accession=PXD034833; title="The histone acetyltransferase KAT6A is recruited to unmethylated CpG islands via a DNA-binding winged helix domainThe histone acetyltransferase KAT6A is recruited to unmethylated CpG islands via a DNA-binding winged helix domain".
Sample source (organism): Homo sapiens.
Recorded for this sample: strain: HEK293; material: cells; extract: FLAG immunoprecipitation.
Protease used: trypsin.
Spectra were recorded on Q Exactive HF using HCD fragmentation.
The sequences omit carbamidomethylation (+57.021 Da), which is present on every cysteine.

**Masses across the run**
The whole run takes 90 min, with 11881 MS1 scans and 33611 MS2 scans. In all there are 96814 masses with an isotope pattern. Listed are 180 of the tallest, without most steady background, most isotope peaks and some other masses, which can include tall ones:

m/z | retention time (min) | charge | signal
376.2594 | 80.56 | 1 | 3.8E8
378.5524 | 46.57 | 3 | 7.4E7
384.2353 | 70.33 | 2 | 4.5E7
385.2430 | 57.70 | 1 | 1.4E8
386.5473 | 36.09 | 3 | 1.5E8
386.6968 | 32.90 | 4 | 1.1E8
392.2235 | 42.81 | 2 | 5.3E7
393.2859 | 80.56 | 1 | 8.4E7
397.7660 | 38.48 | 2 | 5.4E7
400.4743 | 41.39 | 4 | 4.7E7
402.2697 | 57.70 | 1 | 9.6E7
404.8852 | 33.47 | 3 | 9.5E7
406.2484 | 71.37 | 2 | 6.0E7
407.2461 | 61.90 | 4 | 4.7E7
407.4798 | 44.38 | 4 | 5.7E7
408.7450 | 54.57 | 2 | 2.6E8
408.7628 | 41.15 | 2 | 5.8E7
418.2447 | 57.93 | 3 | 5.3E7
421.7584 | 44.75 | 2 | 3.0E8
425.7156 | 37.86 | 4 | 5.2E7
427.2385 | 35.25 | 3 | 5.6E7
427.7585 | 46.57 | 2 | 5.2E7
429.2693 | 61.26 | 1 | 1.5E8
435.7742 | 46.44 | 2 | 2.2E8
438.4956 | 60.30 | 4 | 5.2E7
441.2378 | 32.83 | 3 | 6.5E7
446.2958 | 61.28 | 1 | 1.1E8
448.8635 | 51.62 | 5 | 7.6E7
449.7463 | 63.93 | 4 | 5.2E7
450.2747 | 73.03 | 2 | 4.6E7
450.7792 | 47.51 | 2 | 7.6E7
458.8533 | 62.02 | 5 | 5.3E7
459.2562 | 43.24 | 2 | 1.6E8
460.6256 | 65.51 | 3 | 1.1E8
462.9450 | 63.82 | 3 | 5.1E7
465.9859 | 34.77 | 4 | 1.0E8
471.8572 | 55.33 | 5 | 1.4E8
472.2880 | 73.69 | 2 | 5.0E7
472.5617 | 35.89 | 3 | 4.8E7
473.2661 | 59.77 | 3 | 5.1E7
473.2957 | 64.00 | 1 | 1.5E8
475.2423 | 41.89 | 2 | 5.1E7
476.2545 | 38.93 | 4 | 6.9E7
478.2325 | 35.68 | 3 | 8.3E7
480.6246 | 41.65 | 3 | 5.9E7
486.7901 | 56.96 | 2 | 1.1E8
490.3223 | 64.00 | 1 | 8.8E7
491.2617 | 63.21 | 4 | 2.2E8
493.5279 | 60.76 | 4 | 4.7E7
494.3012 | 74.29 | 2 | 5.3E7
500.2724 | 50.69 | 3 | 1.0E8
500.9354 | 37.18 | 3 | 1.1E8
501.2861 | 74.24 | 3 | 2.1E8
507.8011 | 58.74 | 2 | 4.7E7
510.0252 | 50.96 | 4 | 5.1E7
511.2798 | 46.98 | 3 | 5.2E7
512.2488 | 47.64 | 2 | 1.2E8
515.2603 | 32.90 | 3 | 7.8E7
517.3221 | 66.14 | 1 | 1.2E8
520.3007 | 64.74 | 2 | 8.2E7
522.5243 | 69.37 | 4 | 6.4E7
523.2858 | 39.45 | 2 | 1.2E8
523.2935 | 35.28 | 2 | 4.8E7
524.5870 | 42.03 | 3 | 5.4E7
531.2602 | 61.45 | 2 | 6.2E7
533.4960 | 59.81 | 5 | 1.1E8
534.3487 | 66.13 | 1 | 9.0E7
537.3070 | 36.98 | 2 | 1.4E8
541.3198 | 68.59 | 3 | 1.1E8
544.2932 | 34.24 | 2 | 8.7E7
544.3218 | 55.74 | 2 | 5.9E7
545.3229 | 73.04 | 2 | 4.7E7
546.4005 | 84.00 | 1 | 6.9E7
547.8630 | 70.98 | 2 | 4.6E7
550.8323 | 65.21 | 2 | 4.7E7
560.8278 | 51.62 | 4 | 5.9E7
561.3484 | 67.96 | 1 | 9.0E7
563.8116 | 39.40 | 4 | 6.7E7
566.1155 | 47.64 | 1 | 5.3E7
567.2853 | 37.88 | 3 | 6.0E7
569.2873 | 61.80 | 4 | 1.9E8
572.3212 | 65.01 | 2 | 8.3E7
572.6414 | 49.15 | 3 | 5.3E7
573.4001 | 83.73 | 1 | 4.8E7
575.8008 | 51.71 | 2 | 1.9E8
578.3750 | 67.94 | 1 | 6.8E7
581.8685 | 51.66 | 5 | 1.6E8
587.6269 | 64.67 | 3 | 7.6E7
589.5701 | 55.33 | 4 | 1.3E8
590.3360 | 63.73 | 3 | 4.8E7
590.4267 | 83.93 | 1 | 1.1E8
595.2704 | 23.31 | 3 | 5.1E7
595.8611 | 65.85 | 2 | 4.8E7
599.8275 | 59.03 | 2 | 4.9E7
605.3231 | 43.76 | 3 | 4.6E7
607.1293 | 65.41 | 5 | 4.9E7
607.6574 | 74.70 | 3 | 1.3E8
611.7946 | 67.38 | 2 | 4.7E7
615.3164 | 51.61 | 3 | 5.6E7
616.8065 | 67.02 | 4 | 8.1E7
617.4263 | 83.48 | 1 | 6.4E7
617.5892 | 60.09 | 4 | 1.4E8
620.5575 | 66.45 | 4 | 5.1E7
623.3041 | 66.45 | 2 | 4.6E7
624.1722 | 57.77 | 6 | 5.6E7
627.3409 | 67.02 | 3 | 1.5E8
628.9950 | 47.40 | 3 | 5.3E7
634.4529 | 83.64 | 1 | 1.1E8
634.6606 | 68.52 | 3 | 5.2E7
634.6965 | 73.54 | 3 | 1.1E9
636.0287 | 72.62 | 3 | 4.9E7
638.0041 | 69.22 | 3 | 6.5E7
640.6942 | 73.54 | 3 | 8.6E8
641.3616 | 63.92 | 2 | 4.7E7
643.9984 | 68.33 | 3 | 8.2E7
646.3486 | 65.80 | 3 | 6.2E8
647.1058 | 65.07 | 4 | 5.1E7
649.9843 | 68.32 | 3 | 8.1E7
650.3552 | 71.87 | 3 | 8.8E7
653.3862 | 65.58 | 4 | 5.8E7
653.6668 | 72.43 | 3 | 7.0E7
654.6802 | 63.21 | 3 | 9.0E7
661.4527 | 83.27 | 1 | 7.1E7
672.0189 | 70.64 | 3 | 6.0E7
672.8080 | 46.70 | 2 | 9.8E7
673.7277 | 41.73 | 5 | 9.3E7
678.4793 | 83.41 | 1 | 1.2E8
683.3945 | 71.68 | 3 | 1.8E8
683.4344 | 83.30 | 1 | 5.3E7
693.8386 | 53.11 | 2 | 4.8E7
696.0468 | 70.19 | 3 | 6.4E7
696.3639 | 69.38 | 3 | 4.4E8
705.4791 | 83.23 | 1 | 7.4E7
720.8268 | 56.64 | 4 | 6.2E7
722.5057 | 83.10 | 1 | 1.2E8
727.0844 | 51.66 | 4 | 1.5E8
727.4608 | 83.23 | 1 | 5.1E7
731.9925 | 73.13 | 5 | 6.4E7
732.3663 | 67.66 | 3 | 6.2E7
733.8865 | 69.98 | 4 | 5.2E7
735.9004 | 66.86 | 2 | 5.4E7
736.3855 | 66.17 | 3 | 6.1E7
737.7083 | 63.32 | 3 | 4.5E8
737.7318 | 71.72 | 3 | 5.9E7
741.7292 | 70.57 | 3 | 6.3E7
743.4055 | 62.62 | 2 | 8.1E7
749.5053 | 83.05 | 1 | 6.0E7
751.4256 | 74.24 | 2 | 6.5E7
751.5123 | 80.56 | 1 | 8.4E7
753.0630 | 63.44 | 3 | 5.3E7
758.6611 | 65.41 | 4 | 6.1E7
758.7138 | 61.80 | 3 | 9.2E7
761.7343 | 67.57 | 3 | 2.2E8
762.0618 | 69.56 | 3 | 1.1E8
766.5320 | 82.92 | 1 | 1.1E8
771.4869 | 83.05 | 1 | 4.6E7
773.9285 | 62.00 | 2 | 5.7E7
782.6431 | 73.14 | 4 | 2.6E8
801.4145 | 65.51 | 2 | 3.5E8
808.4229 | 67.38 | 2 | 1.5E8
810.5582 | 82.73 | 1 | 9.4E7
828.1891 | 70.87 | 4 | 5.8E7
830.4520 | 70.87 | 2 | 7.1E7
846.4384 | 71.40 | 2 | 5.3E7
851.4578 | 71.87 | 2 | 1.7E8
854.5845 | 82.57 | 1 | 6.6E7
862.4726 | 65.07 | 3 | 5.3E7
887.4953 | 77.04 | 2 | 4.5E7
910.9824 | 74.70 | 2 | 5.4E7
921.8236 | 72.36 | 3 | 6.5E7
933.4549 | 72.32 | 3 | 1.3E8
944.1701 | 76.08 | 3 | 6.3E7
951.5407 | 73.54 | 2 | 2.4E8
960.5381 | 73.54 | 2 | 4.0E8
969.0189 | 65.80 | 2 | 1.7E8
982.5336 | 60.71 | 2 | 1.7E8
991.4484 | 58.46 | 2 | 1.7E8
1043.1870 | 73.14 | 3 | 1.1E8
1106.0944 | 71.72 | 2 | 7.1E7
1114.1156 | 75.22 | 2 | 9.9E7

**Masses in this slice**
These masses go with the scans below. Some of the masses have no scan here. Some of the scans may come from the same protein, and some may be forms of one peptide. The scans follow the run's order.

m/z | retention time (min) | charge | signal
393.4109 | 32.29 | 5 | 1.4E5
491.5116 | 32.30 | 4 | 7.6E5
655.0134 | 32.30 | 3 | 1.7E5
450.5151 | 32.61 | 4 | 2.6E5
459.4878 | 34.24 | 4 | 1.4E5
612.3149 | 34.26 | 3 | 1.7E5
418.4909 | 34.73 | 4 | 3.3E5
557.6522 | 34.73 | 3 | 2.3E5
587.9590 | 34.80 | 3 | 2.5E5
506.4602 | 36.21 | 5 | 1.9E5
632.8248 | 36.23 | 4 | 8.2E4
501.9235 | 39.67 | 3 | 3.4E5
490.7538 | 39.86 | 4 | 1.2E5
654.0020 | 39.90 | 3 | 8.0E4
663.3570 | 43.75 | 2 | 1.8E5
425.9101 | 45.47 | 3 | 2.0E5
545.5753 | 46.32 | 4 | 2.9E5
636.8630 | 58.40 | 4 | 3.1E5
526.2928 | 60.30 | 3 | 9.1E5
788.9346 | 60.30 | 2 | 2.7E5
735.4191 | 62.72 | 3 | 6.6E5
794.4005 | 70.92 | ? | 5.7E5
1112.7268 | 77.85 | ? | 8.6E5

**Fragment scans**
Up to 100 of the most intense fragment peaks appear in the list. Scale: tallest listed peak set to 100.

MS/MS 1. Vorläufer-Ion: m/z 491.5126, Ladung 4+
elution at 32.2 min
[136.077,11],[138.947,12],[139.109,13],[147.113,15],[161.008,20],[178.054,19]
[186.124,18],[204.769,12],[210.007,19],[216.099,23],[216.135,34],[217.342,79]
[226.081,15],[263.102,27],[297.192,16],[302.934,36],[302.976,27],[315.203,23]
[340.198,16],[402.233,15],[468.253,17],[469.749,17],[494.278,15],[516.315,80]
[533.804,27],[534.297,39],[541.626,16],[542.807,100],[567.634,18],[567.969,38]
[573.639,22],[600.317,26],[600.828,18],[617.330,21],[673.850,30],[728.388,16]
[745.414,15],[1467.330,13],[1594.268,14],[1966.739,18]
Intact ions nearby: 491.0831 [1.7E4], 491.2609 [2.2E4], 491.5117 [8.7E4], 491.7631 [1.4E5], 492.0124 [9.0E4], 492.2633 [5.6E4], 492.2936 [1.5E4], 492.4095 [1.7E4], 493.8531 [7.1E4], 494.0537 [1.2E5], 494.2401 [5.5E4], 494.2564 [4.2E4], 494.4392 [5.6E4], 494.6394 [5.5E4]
Leading candidate: SKVSSQFDPNKQTPSGKK
Assignment confidence: very high, 99%
Marked peaks: 147.11: y1, 186.12: internal GK, 216.10: internal SQ, 216.14: b2, 263.10: internal FD, 297.19: b3-H2O, 315.20: b3, 340.20: internal PNK, 402.23: b4, 468.25: internal PNKQ, 494.28: y9²⁺, 516.32: y5, 533.80: y10-H2O²⁺, 534.30: y10-NH3²⁺, 542.81: y10²⁺, 600.32: y11²⁺, 617.33: b6, 673.85: b12²⁺, 728.39: y7-NH3, 745.41: y7

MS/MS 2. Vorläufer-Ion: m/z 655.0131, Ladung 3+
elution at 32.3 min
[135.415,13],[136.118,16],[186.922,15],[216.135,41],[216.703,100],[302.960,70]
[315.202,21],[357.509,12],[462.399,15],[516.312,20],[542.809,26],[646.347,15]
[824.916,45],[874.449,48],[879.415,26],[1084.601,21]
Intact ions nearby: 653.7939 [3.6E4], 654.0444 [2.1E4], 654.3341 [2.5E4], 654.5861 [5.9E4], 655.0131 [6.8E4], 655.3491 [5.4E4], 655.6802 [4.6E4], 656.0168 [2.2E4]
Same neutral mass as scan 1, in a different charge state and at about the same time. Recurring here: that scan's b2, b3, y5 and y10²⁺.
Leading candidate: SKVSSQFDPNKQTPSGKK
Assignment confidence: low, 60%
Other candidates: anything else (low, 40%)
Marked peaks: 216.14: b2, 315.20: b3, 516.31: y5, 542.81: y10²⁺, 824.92: y15²⁺, 874.45: y16²⁺, 879.42: b8, 1084.60: y10

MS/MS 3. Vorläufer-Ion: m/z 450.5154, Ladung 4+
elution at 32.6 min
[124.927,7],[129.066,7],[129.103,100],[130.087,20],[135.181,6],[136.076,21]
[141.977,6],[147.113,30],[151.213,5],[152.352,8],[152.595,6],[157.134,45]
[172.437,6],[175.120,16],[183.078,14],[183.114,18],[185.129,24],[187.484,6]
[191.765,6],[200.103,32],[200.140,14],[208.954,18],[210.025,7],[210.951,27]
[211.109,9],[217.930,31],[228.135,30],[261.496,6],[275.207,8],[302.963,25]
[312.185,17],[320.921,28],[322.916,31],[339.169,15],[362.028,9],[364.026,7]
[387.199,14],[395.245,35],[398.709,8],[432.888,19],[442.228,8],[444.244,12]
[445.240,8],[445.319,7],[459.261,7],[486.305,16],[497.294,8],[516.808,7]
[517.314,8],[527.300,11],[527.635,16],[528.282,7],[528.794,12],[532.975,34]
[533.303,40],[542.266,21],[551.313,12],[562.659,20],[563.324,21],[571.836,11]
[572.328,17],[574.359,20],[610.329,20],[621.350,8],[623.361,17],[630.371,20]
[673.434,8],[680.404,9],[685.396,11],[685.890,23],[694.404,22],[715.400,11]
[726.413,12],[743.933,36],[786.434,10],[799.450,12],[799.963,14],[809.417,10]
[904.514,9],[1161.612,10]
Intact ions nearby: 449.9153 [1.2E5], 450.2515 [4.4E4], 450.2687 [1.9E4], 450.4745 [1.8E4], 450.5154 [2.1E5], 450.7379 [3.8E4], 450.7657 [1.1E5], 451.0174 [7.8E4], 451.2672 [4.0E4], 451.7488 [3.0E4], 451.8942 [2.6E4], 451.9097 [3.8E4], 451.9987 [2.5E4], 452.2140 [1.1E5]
Leading candidate: LAQVQVQKDSKEAVKK
Assignment confidence: very high, 99%
Marked peaks: 129.10: y1-H2O, 130.09: y1-NH3, 147.11: y1, 157.13: a2, 185.13: b2, 275.21: y2, 395.25: y7²⁺, 444.24: y8-NH3²⁺, 445.32: y4, 459.26: internal KDSK, 516.81: y9²⁺, 517.31: y9²⁺ isotope, 562.66: y15³⁺, 571.84: y10-H2O²⁺, 572.33: y10-NH3²⁺, 574.36: y5, 630.37: y11²⁺, 685.40: y12-H2O²⁺, 685.89: y12-NH3²⁺, 694.40: y12²⁺, 743.93: y13²⁺, 799.45: y14-NH3²⁺, 904.51: y8

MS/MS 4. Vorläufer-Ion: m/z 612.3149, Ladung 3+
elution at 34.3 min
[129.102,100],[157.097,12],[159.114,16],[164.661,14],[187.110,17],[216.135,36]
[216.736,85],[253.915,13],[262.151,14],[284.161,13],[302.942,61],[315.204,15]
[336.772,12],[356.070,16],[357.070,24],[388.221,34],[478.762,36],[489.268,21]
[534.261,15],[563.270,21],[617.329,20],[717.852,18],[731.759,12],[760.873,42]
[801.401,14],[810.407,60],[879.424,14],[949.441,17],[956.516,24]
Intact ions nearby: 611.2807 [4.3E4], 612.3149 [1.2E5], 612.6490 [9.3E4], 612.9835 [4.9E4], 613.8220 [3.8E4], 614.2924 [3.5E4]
Relative to scan 1, this peptide measures about 128.10 Da lighter. The peaks in common include that scan's b2, b3 and b6. Moved by the same mass, divided by the ion's charge: scan 1's y5 to 388.22 (y4 here), y10²⁺ to 478.76 (y9²⁺ here).
Leading candidate: SKVSSQFDPNKQTPSGK
Assignment confidence: high, 90%
Marked peaks: 129.10: y1-H2O, 187.11: y2-NH3, 216.14: b2, 315.20: b3, 388.22: y4, 478.76: y9²⁺, 489.27: b5, 617.33: b6, 760.87: y14²⁺, 801.40: y15-H2O²⁺, 810.41: y15²⁺, 879.42: b8, 956.52: y9

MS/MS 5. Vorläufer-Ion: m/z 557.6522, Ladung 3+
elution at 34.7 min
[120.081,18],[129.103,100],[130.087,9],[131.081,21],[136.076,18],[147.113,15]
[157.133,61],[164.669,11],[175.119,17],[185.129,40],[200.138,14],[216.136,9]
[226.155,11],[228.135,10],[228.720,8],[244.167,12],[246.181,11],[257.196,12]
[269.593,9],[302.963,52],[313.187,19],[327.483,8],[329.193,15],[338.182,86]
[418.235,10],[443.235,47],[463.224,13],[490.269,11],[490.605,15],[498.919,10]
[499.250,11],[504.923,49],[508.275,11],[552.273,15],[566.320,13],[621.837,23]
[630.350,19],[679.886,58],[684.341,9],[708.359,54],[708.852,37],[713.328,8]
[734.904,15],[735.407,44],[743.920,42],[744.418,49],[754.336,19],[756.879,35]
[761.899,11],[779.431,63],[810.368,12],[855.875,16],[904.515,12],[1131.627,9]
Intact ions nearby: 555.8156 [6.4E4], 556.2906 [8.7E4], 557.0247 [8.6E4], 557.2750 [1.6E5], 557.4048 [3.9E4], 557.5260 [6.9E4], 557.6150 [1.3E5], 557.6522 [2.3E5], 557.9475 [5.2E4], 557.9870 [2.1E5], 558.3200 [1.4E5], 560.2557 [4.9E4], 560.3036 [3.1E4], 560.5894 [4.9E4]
Against scan 3, the neutral mass is about 128.10 Da lighter. The peaks in common include that scan's b2 and y1. Shifted by that mass, divided by the ion's charge: scan 3's y11²⁺ to 566.32 (y10²⁺ here), y12²⁺ to 630.35 (y11²⁺ here), y13²⁺ to 679.89 (y12²⁺ here).
Leading candidate: LAQVQVQKDSKEAVK
Assignment confidence: very high, 99%
Marked peaks: 129.10: y1-H2O, 130.09: y1-NH3, 147.11: y1, 157.13: a2, 185.13: b2, 246.18: y2, 313.19: b3, 508.28: y9-NH3²⁺, 566.32: y10²⁺, 621.84: y11-NH3²⁺, 630.35: y11²⁺, 679.89: y12²⁺, 734.90: y13-H2O²⁺, 735.41: y13-NH3²⁺, 743.92: y13²⁺, 744.42: y13²⁺ isotope, 779.43: y14²⁺, 904.52: y8, 1131.63: y10

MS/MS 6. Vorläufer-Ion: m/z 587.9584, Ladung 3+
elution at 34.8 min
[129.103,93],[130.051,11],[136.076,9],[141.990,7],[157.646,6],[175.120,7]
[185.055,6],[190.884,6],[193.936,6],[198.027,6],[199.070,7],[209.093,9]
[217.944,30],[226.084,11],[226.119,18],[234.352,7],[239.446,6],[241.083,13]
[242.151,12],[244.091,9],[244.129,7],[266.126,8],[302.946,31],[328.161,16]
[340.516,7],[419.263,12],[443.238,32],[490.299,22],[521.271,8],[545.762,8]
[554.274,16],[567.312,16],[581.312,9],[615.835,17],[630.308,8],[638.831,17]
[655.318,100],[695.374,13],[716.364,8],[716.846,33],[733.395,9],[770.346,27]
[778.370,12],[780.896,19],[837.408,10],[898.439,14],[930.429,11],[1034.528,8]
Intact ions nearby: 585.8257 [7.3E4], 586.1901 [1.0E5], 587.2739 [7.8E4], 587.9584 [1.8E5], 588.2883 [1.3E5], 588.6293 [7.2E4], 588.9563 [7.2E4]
Leading candidate: (+42.01)-SENLDKSNVNEAGKSK
Assignment confidence: very high, 99%
Marked peaks: 129.10: y1-H2O, 130.05: b1, 241.08: b2-H2O, 419.26: y4, 490.30: y5, 581.31: y11²⁺, 638.83: y12²⁺, 695.37: y13²⁺, 716.36: y7-NH3, 733.40: y7, 930.43: b8

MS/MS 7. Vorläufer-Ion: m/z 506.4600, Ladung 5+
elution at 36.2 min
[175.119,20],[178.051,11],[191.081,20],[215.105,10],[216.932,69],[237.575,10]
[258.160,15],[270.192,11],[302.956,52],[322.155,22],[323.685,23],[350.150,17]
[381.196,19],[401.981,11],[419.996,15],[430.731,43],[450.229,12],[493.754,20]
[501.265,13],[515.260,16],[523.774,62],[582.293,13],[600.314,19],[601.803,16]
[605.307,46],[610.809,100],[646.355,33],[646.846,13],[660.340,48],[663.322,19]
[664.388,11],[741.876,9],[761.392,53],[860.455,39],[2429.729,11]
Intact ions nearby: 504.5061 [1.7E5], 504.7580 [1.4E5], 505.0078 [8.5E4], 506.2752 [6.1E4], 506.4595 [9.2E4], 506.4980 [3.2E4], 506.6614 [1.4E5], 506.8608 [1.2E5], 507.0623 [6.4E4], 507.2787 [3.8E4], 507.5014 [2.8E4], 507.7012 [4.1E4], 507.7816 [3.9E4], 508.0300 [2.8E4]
Leading candidate: LRHKEPGSGSGGGVYWVDSQQKR
Assignment confidence: high, 90%
Marked peaks: 175.12: y1, 270.19: b2, 322.16: internal YW-CO, 323.69: y5²⁺, 350.15: internal YW, 381.20: y6²⁺, 430.73: y7²⁺, 515.26: y8-NH3²⁺, 523.77: y8²⁺, 582.29: b12²⁺, 601.80: b13-H2O²⁺, 605.31: y9²⁺, 610.81: b13²⁺, 646.36: y5, 660.34: b14²⁺, 664.39: b5, 741.88: b15²⁺, 761.39: y6, 860.46: y7

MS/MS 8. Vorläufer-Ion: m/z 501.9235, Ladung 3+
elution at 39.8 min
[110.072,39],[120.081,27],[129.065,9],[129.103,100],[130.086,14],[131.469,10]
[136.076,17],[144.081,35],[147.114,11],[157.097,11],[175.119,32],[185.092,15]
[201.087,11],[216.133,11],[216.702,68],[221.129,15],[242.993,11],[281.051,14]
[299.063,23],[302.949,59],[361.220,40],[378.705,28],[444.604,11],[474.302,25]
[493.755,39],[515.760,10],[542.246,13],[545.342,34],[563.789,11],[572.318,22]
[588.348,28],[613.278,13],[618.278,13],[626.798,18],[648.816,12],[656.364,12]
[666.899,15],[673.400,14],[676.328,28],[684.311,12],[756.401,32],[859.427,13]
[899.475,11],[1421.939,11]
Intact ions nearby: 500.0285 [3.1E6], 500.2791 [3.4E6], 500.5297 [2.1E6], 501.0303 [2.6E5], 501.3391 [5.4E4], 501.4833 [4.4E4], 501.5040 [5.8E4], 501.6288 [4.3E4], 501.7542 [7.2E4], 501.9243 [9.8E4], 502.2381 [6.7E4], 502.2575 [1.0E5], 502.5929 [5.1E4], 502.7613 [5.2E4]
Leading candidate: EACKAAAEQAISVR
Assignment confidence: very high, 99%
Marked peaks: 175.12: y1, 201.09: b2, 361.22: y3, 474.30: y4, 542.25: b5-H2O, 545.34: y5, 613.28: b6-H2O, 673.40: y6, 684.31: b7-H2O

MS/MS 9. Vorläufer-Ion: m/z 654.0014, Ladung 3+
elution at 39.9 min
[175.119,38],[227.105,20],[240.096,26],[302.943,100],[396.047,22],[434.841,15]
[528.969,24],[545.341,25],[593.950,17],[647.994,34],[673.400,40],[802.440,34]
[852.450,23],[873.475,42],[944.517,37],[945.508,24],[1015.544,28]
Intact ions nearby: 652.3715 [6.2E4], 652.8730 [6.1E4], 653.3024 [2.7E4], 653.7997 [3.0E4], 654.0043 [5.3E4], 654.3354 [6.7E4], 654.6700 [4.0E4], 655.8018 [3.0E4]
Against scan 8, the neutral mass is about 456.23 Da heavier. Shared peaks include scan 8's y1, y5 and y6.
Leading candidate: EQAKEACKAAAEQAISVR
Assignment confidence: high, 90%
Marked peaks: 175.12: y1, 240.10: b2-H2O, 545.34: y5, 647.99: parent-H2O³⁺, 673.40: y6, 802.44: y7, 873.48: y8, 944.52: y9

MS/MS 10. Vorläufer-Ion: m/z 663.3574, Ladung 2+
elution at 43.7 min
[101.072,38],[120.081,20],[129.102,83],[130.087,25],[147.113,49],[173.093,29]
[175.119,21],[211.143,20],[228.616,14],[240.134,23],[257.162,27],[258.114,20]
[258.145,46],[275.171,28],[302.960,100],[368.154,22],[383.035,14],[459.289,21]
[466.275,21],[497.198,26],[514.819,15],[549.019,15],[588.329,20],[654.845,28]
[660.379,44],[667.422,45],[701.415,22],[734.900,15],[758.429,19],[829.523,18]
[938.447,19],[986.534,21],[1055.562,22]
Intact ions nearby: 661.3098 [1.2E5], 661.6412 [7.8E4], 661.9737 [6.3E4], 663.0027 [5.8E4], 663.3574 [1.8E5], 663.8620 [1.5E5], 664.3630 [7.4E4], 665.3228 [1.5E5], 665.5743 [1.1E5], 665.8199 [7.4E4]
Leading candidate: (-17.03)-QQQEKLEALQK
Assignment confidence: very high, 99%
Marked peaks: 101.07: imm. Q, 129.10: y1-H2O, 130.09: y1-NH3, 147.11: y1, 257.16: y2-H2O, 258.15: y2-NH3, 275.17: y2, 368.15: b3, 459.29: y4, 497.20: b4, 588.33: y5, 654.85: parent-NH3²⁺, 701.42: y6, 829.52: y7, 938.45: b8

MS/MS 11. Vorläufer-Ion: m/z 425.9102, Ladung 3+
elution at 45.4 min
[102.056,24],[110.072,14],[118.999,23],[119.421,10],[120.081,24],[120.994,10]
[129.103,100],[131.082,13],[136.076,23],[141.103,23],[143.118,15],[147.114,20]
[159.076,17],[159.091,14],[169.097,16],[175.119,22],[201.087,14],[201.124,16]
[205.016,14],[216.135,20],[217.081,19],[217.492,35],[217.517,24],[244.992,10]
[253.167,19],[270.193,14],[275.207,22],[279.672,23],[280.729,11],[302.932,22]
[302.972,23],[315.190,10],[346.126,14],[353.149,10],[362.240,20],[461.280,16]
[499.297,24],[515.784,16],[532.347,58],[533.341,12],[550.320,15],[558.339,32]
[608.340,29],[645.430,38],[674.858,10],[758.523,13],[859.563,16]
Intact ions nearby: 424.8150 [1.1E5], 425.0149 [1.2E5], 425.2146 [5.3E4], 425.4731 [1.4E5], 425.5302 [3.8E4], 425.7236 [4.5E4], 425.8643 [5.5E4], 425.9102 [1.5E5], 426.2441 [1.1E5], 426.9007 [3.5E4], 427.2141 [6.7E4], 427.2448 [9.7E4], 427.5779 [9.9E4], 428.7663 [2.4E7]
Leading candidate: ASEETLLGISKK
Assignment confidence: very high, 99%
Marked peaks: 102.06: imm. E, 129.10: y1-H2O, 131.08: a2, 147.11: y1, 159.08: b2, 275.21: y2, 346.13: internal SEE, 362.24: y3, 532.35: y5, 550.32: y10-H2O²⁺, 645.43: y6, 758.52: y7, 859.56: y8

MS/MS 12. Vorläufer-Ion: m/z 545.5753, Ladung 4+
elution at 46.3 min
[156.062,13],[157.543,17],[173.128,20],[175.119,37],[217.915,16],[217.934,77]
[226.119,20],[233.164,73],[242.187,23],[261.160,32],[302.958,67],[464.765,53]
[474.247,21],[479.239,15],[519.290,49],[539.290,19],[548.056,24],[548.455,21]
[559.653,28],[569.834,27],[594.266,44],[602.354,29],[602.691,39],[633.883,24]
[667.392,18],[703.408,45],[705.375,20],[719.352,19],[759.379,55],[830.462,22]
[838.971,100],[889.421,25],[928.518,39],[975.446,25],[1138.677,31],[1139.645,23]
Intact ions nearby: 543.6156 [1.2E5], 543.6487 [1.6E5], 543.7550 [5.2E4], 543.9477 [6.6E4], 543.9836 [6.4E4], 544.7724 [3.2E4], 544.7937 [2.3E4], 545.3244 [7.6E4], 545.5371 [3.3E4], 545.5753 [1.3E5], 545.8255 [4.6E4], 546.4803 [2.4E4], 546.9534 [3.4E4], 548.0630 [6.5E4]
Leading candidate: IFIKPNAQKPLPQALSKER selected as M+1
Assignment confidence: very high, 99%
Marked peaks: 175.12: y1, 226.12: internal PQ, 233.16: a2, 242.19: internal IK, 261.16: b2, 464.77: y8²⁺, 519.29: y4, 559.65: y15³⁺, 569.83: y10²⁺, 602.35: y16³⁺, 602.69: y16³⁺ isotope, 633.88: y11²⁺, 703.41: y6, 830.46: y15-NH3²⁺, 838.97: y15²⁺, 928.52: y8

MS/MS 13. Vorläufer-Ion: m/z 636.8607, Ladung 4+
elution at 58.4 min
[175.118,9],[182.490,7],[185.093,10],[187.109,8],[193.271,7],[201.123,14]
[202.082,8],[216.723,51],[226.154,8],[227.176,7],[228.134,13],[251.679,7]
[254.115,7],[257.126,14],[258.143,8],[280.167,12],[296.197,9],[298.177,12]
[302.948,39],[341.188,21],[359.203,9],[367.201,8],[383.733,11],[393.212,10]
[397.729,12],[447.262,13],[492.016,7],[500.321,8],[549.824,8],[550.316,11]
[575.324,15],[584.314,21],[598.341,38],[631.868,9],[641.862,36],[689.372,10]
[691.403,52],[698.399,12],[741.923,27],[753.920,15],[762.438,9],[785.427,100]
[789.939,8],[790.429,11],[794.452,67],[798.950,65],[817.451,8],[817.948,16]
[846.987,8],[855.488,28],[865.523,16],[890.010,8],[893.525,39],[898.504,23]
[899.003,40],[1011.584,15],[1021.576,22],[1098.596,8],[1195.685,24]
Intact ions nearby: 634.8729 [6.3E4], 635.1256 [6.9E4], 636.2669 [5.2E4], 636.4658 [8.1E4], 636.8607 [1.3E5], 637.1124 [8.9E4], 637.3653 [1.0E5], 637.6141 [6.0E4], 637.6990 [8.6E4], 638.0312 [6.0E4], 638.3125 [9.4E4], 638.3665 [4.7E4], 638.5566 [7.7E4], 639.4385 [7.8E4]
Leading candidate: TASRPAPLVQQLSPSLLPNSKSPR
Assignment confidence: very high, 99%
Marked peaks: 175.12: y1, 185.09: internal SP, 201.12: internal LS, 202.08: internal NS, 227.18: internal LL, 228.13: internal VQ, 257.13: internal QQ, 280.17: internal LSP-H2O, 298.18: internal LSP, 341.19: b7²⁺, 359.20: y3, 393.21: y7²⁺, 397.73: b8²⁺, 447.26: b9²⁺, 549.82: y10²⁺, 575.32: b11²⁺, 584.31: b6, 598.34: y11²⁺, 631.87: b12²⁺, 641.86: y12²⁺, 698.40: y13²⁺, 753.92: y14-NH3²⁺, 762.44: y14²⁺, 785.43: y7, 794.45: b8, 817.45: y15-H2O²⁺, 817.95: y15-NH3²⁺, 865.52: a9, 893.53: b9, 898.50: y8, 1011.58: y9, 1021.58: b10, 1195.69: y11

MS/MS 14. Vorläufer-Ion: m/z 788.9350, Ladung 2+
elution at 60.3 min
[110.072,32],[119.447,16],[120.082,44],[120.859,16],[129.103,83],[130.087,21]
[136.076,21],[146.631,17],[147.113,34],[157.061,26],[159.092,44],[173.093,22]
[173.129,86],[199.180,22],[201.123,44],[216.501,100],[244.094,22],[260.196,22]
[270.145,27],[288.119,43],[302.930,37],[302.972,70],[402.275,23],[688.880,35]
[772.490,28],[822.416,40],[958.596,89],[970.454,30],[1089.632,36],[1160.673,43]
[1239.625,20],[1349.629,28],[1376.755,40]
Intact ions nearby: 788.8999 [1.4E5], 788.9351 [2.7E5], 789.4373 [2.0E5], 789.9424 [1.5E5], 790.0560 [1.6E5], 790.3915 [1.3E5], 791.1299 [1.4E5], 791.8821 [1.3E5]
Leading candidate: SLSEAMSVEKIAAIK
Assignment confidence: very high, 99%
Marked peaks: 129.10: y1-H2O, 130.09: y1-NH3, 147.11: y1, 173.13: a2, 201.12: b2, 260.20: y2, 270.15: b3-H2O, 288.12: internal SEA, 402.28: y4, 688.88: y13²⁺, 772.49: y7, 958.60: y9, 1089.63: y10, 1160.67: y11, 1376.76: y13

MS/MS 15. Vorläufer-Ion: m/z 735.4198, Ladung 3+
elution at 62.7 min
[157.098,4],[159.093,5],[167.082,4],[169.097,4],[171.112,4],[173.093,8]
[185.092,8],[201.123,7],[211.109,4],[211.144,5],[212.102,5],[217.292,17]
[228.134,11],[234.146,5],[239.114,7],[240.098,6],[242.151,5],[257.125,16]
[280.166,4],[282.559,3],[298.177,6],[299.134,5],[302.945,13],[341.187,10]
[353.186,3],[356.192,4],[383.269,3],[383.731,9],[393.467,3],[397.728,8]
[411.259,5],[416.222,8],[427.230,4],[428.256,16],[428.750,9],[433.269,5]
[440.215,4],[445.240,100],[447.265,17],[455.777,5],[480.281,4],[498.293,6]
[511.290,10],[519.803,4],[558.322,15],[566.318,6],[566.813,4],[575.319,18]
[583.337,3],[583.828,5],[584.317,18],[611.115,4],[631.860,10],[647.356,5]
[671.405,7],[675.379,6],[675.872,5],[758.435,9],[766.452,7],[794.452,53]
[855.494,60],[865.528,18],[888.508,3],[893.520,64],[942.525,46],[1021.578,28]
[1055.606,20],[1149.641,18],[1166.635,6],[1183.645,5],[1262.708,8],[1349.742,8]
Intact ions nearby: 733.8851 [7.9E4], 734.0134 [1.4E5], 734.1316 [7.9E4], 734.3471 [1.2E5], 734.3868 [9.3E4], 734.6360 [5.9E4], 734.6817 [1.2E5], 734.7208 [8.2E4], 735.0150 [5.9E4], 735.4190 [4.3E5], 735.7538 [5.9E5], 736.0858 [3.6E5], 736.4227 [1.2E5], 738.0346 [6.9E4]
Relative to scan 13, this peptide measures about 340.18 Da lighter. Shared peaks include that scan's b7²⁺, b8, b8²⁺, b9, b9²⁺, b10, b11²⁺ and b12²⁺. Shifted by that mass, divided by the ion's charge: that scan's y7 to 445.24 (y4 here), y8 to 558.32 (y5 here), y9 to 671.41 (y6 here), y11 to 855.49 (y8 here), y11²⁺ to 428.26 (y8²⁺ here).
Leading candidate: TASRPAPLVQQLSPSLLPNSK
Assignment confidence: very high, 99%
Marked peaks: 157.10: internal SP-CO, 167.08: internal SP-H2O, 169.10: internal PA, 173.09: b2, 185.09: internal SP, 201.12: internal LS, 211.14: internal PL, 212.10: internal PN, 228.13: internal VQ, 234.15: y2, 242.15: internal QL, 257.13: internal QQ, 280.17: internal LSP-H2O, 298.18: internal LSP, 299.13: internal PNS, 341.19: b7²⁺, 356.19: internal VQQ, 397.73: b8²⁺, 411.26: internal PSLL, 416.22: b4, 427.23: y4-H2O, 428.26: y8²⁺, 445.24: y4, 447.27: b9²⁺, 511.29: b10²⁺, 519.80: y10-NH3²⁺, 558.32: y5, 566.32: b11-H2O²⁺, 566.81: b11-NH3²⁺, 575.32: b11²⁺, 583.34: y11-H2O²⁺, 583.83: y11-NH3²⁺, 584.32: b6, 631.86: b12²⁺, 647.36: y12-H2O²⁺, 671.41: y6, 675.38: b13²⁺, 758.44: y7, 766.45: a8, 794.45: b8, 855.49: y8, 865.53: a9, 893.52: b9, 942.53: y9, 1021.58: b10, 1055.61: y10, 1149.64: b11, 1166.64: y11-NH3, 1183.65: y11, 1262.71: b12, 1349.74: b13

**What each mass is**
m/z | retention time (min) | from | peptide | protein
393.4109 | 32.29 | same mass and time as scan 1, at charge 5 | SKVSSQFDPNKQTPSGKK | EXOSC10
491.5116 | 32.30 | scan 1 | SKVSSQFDPNKQTPSGKK | EXOSC10
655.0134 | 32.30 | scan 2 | SKVSSQFDPNKQTPSGKK (uncertain) | EXOSC10, if the peptide is right
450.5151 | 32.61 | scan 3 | LAQVQVQKDSKEAVKK | EXOSC10
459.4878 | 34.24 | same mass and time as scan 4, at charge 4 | SKVSSQFDPNKQTPSGK | EXOSC10
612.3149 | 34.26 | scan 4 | SKVSSQFDPNKQTPSGK | EXOSC10
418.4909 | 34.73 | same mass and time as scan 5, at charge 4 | LAQVQVQKDSKEAVK | EXOSC10
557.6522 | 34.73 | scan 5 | LAQVQVQKDSKEAVK | EXOSC10
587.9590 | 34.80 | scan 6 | (+42.01)-SENLDKSNVNEAGKSK | TCP11L1
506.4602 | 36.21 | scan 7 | LRHKEPGSGSGGGVYWVDSQQKR | EXOSC3
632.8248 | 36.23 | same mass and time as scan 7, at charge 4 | LRHKEPGSGSGGGVYWVDSQQKR | EXOSC3
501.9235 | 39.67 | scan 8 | EACKAAAEQAISVR | EXOSC10
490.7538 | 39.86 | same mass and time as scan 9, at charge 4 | EQAKEACKAAAEQAISVR | EXOSC10
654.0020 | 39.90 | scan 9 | EQAKEACKAAAEQAISVR | EXOSC10
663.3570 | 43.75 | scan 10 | (-17.03)-QQQEKLEALQK | MORC2
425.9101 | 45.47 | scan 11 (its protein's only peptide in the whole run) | ASEETLLGISKK | NEPRO (rests on one peptide)
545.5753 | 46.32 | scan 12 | IFIKPNAQKPLPQALSKER selected as M+1 | EXOSC10
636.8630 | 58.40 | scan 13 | TASRPAPLVQQLSPSLLPNSKSPR | MORC2
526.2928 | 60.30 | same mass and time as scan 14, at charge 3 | SLSEAMSVEKIAAIK | CDC73
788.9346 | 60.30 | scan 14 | SLSEAMSVEKIAAIK | CDC73
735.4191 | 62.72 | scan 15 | TASRPAPLVQQLSPSLLPNSK | MORC2
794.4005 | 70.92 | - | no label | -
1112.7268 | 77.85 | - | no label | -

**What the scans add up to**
- Scans 1, 3, 4, 5, 8, 9 and 12: 7 peptides of Exosome complex component 10 (EXOSC10, Q01780). These scans cover residues 202-220, 726-741, 751-768 and 834-851 of its 885 residues. Scan 2 may belong here too.
- Scans 10, 13 and 15: 3 peptides of ATPase MORC2 (MORC2, Q9Y6X9). These scans cover residues 570-580 and 684-707 of its 1032 residues.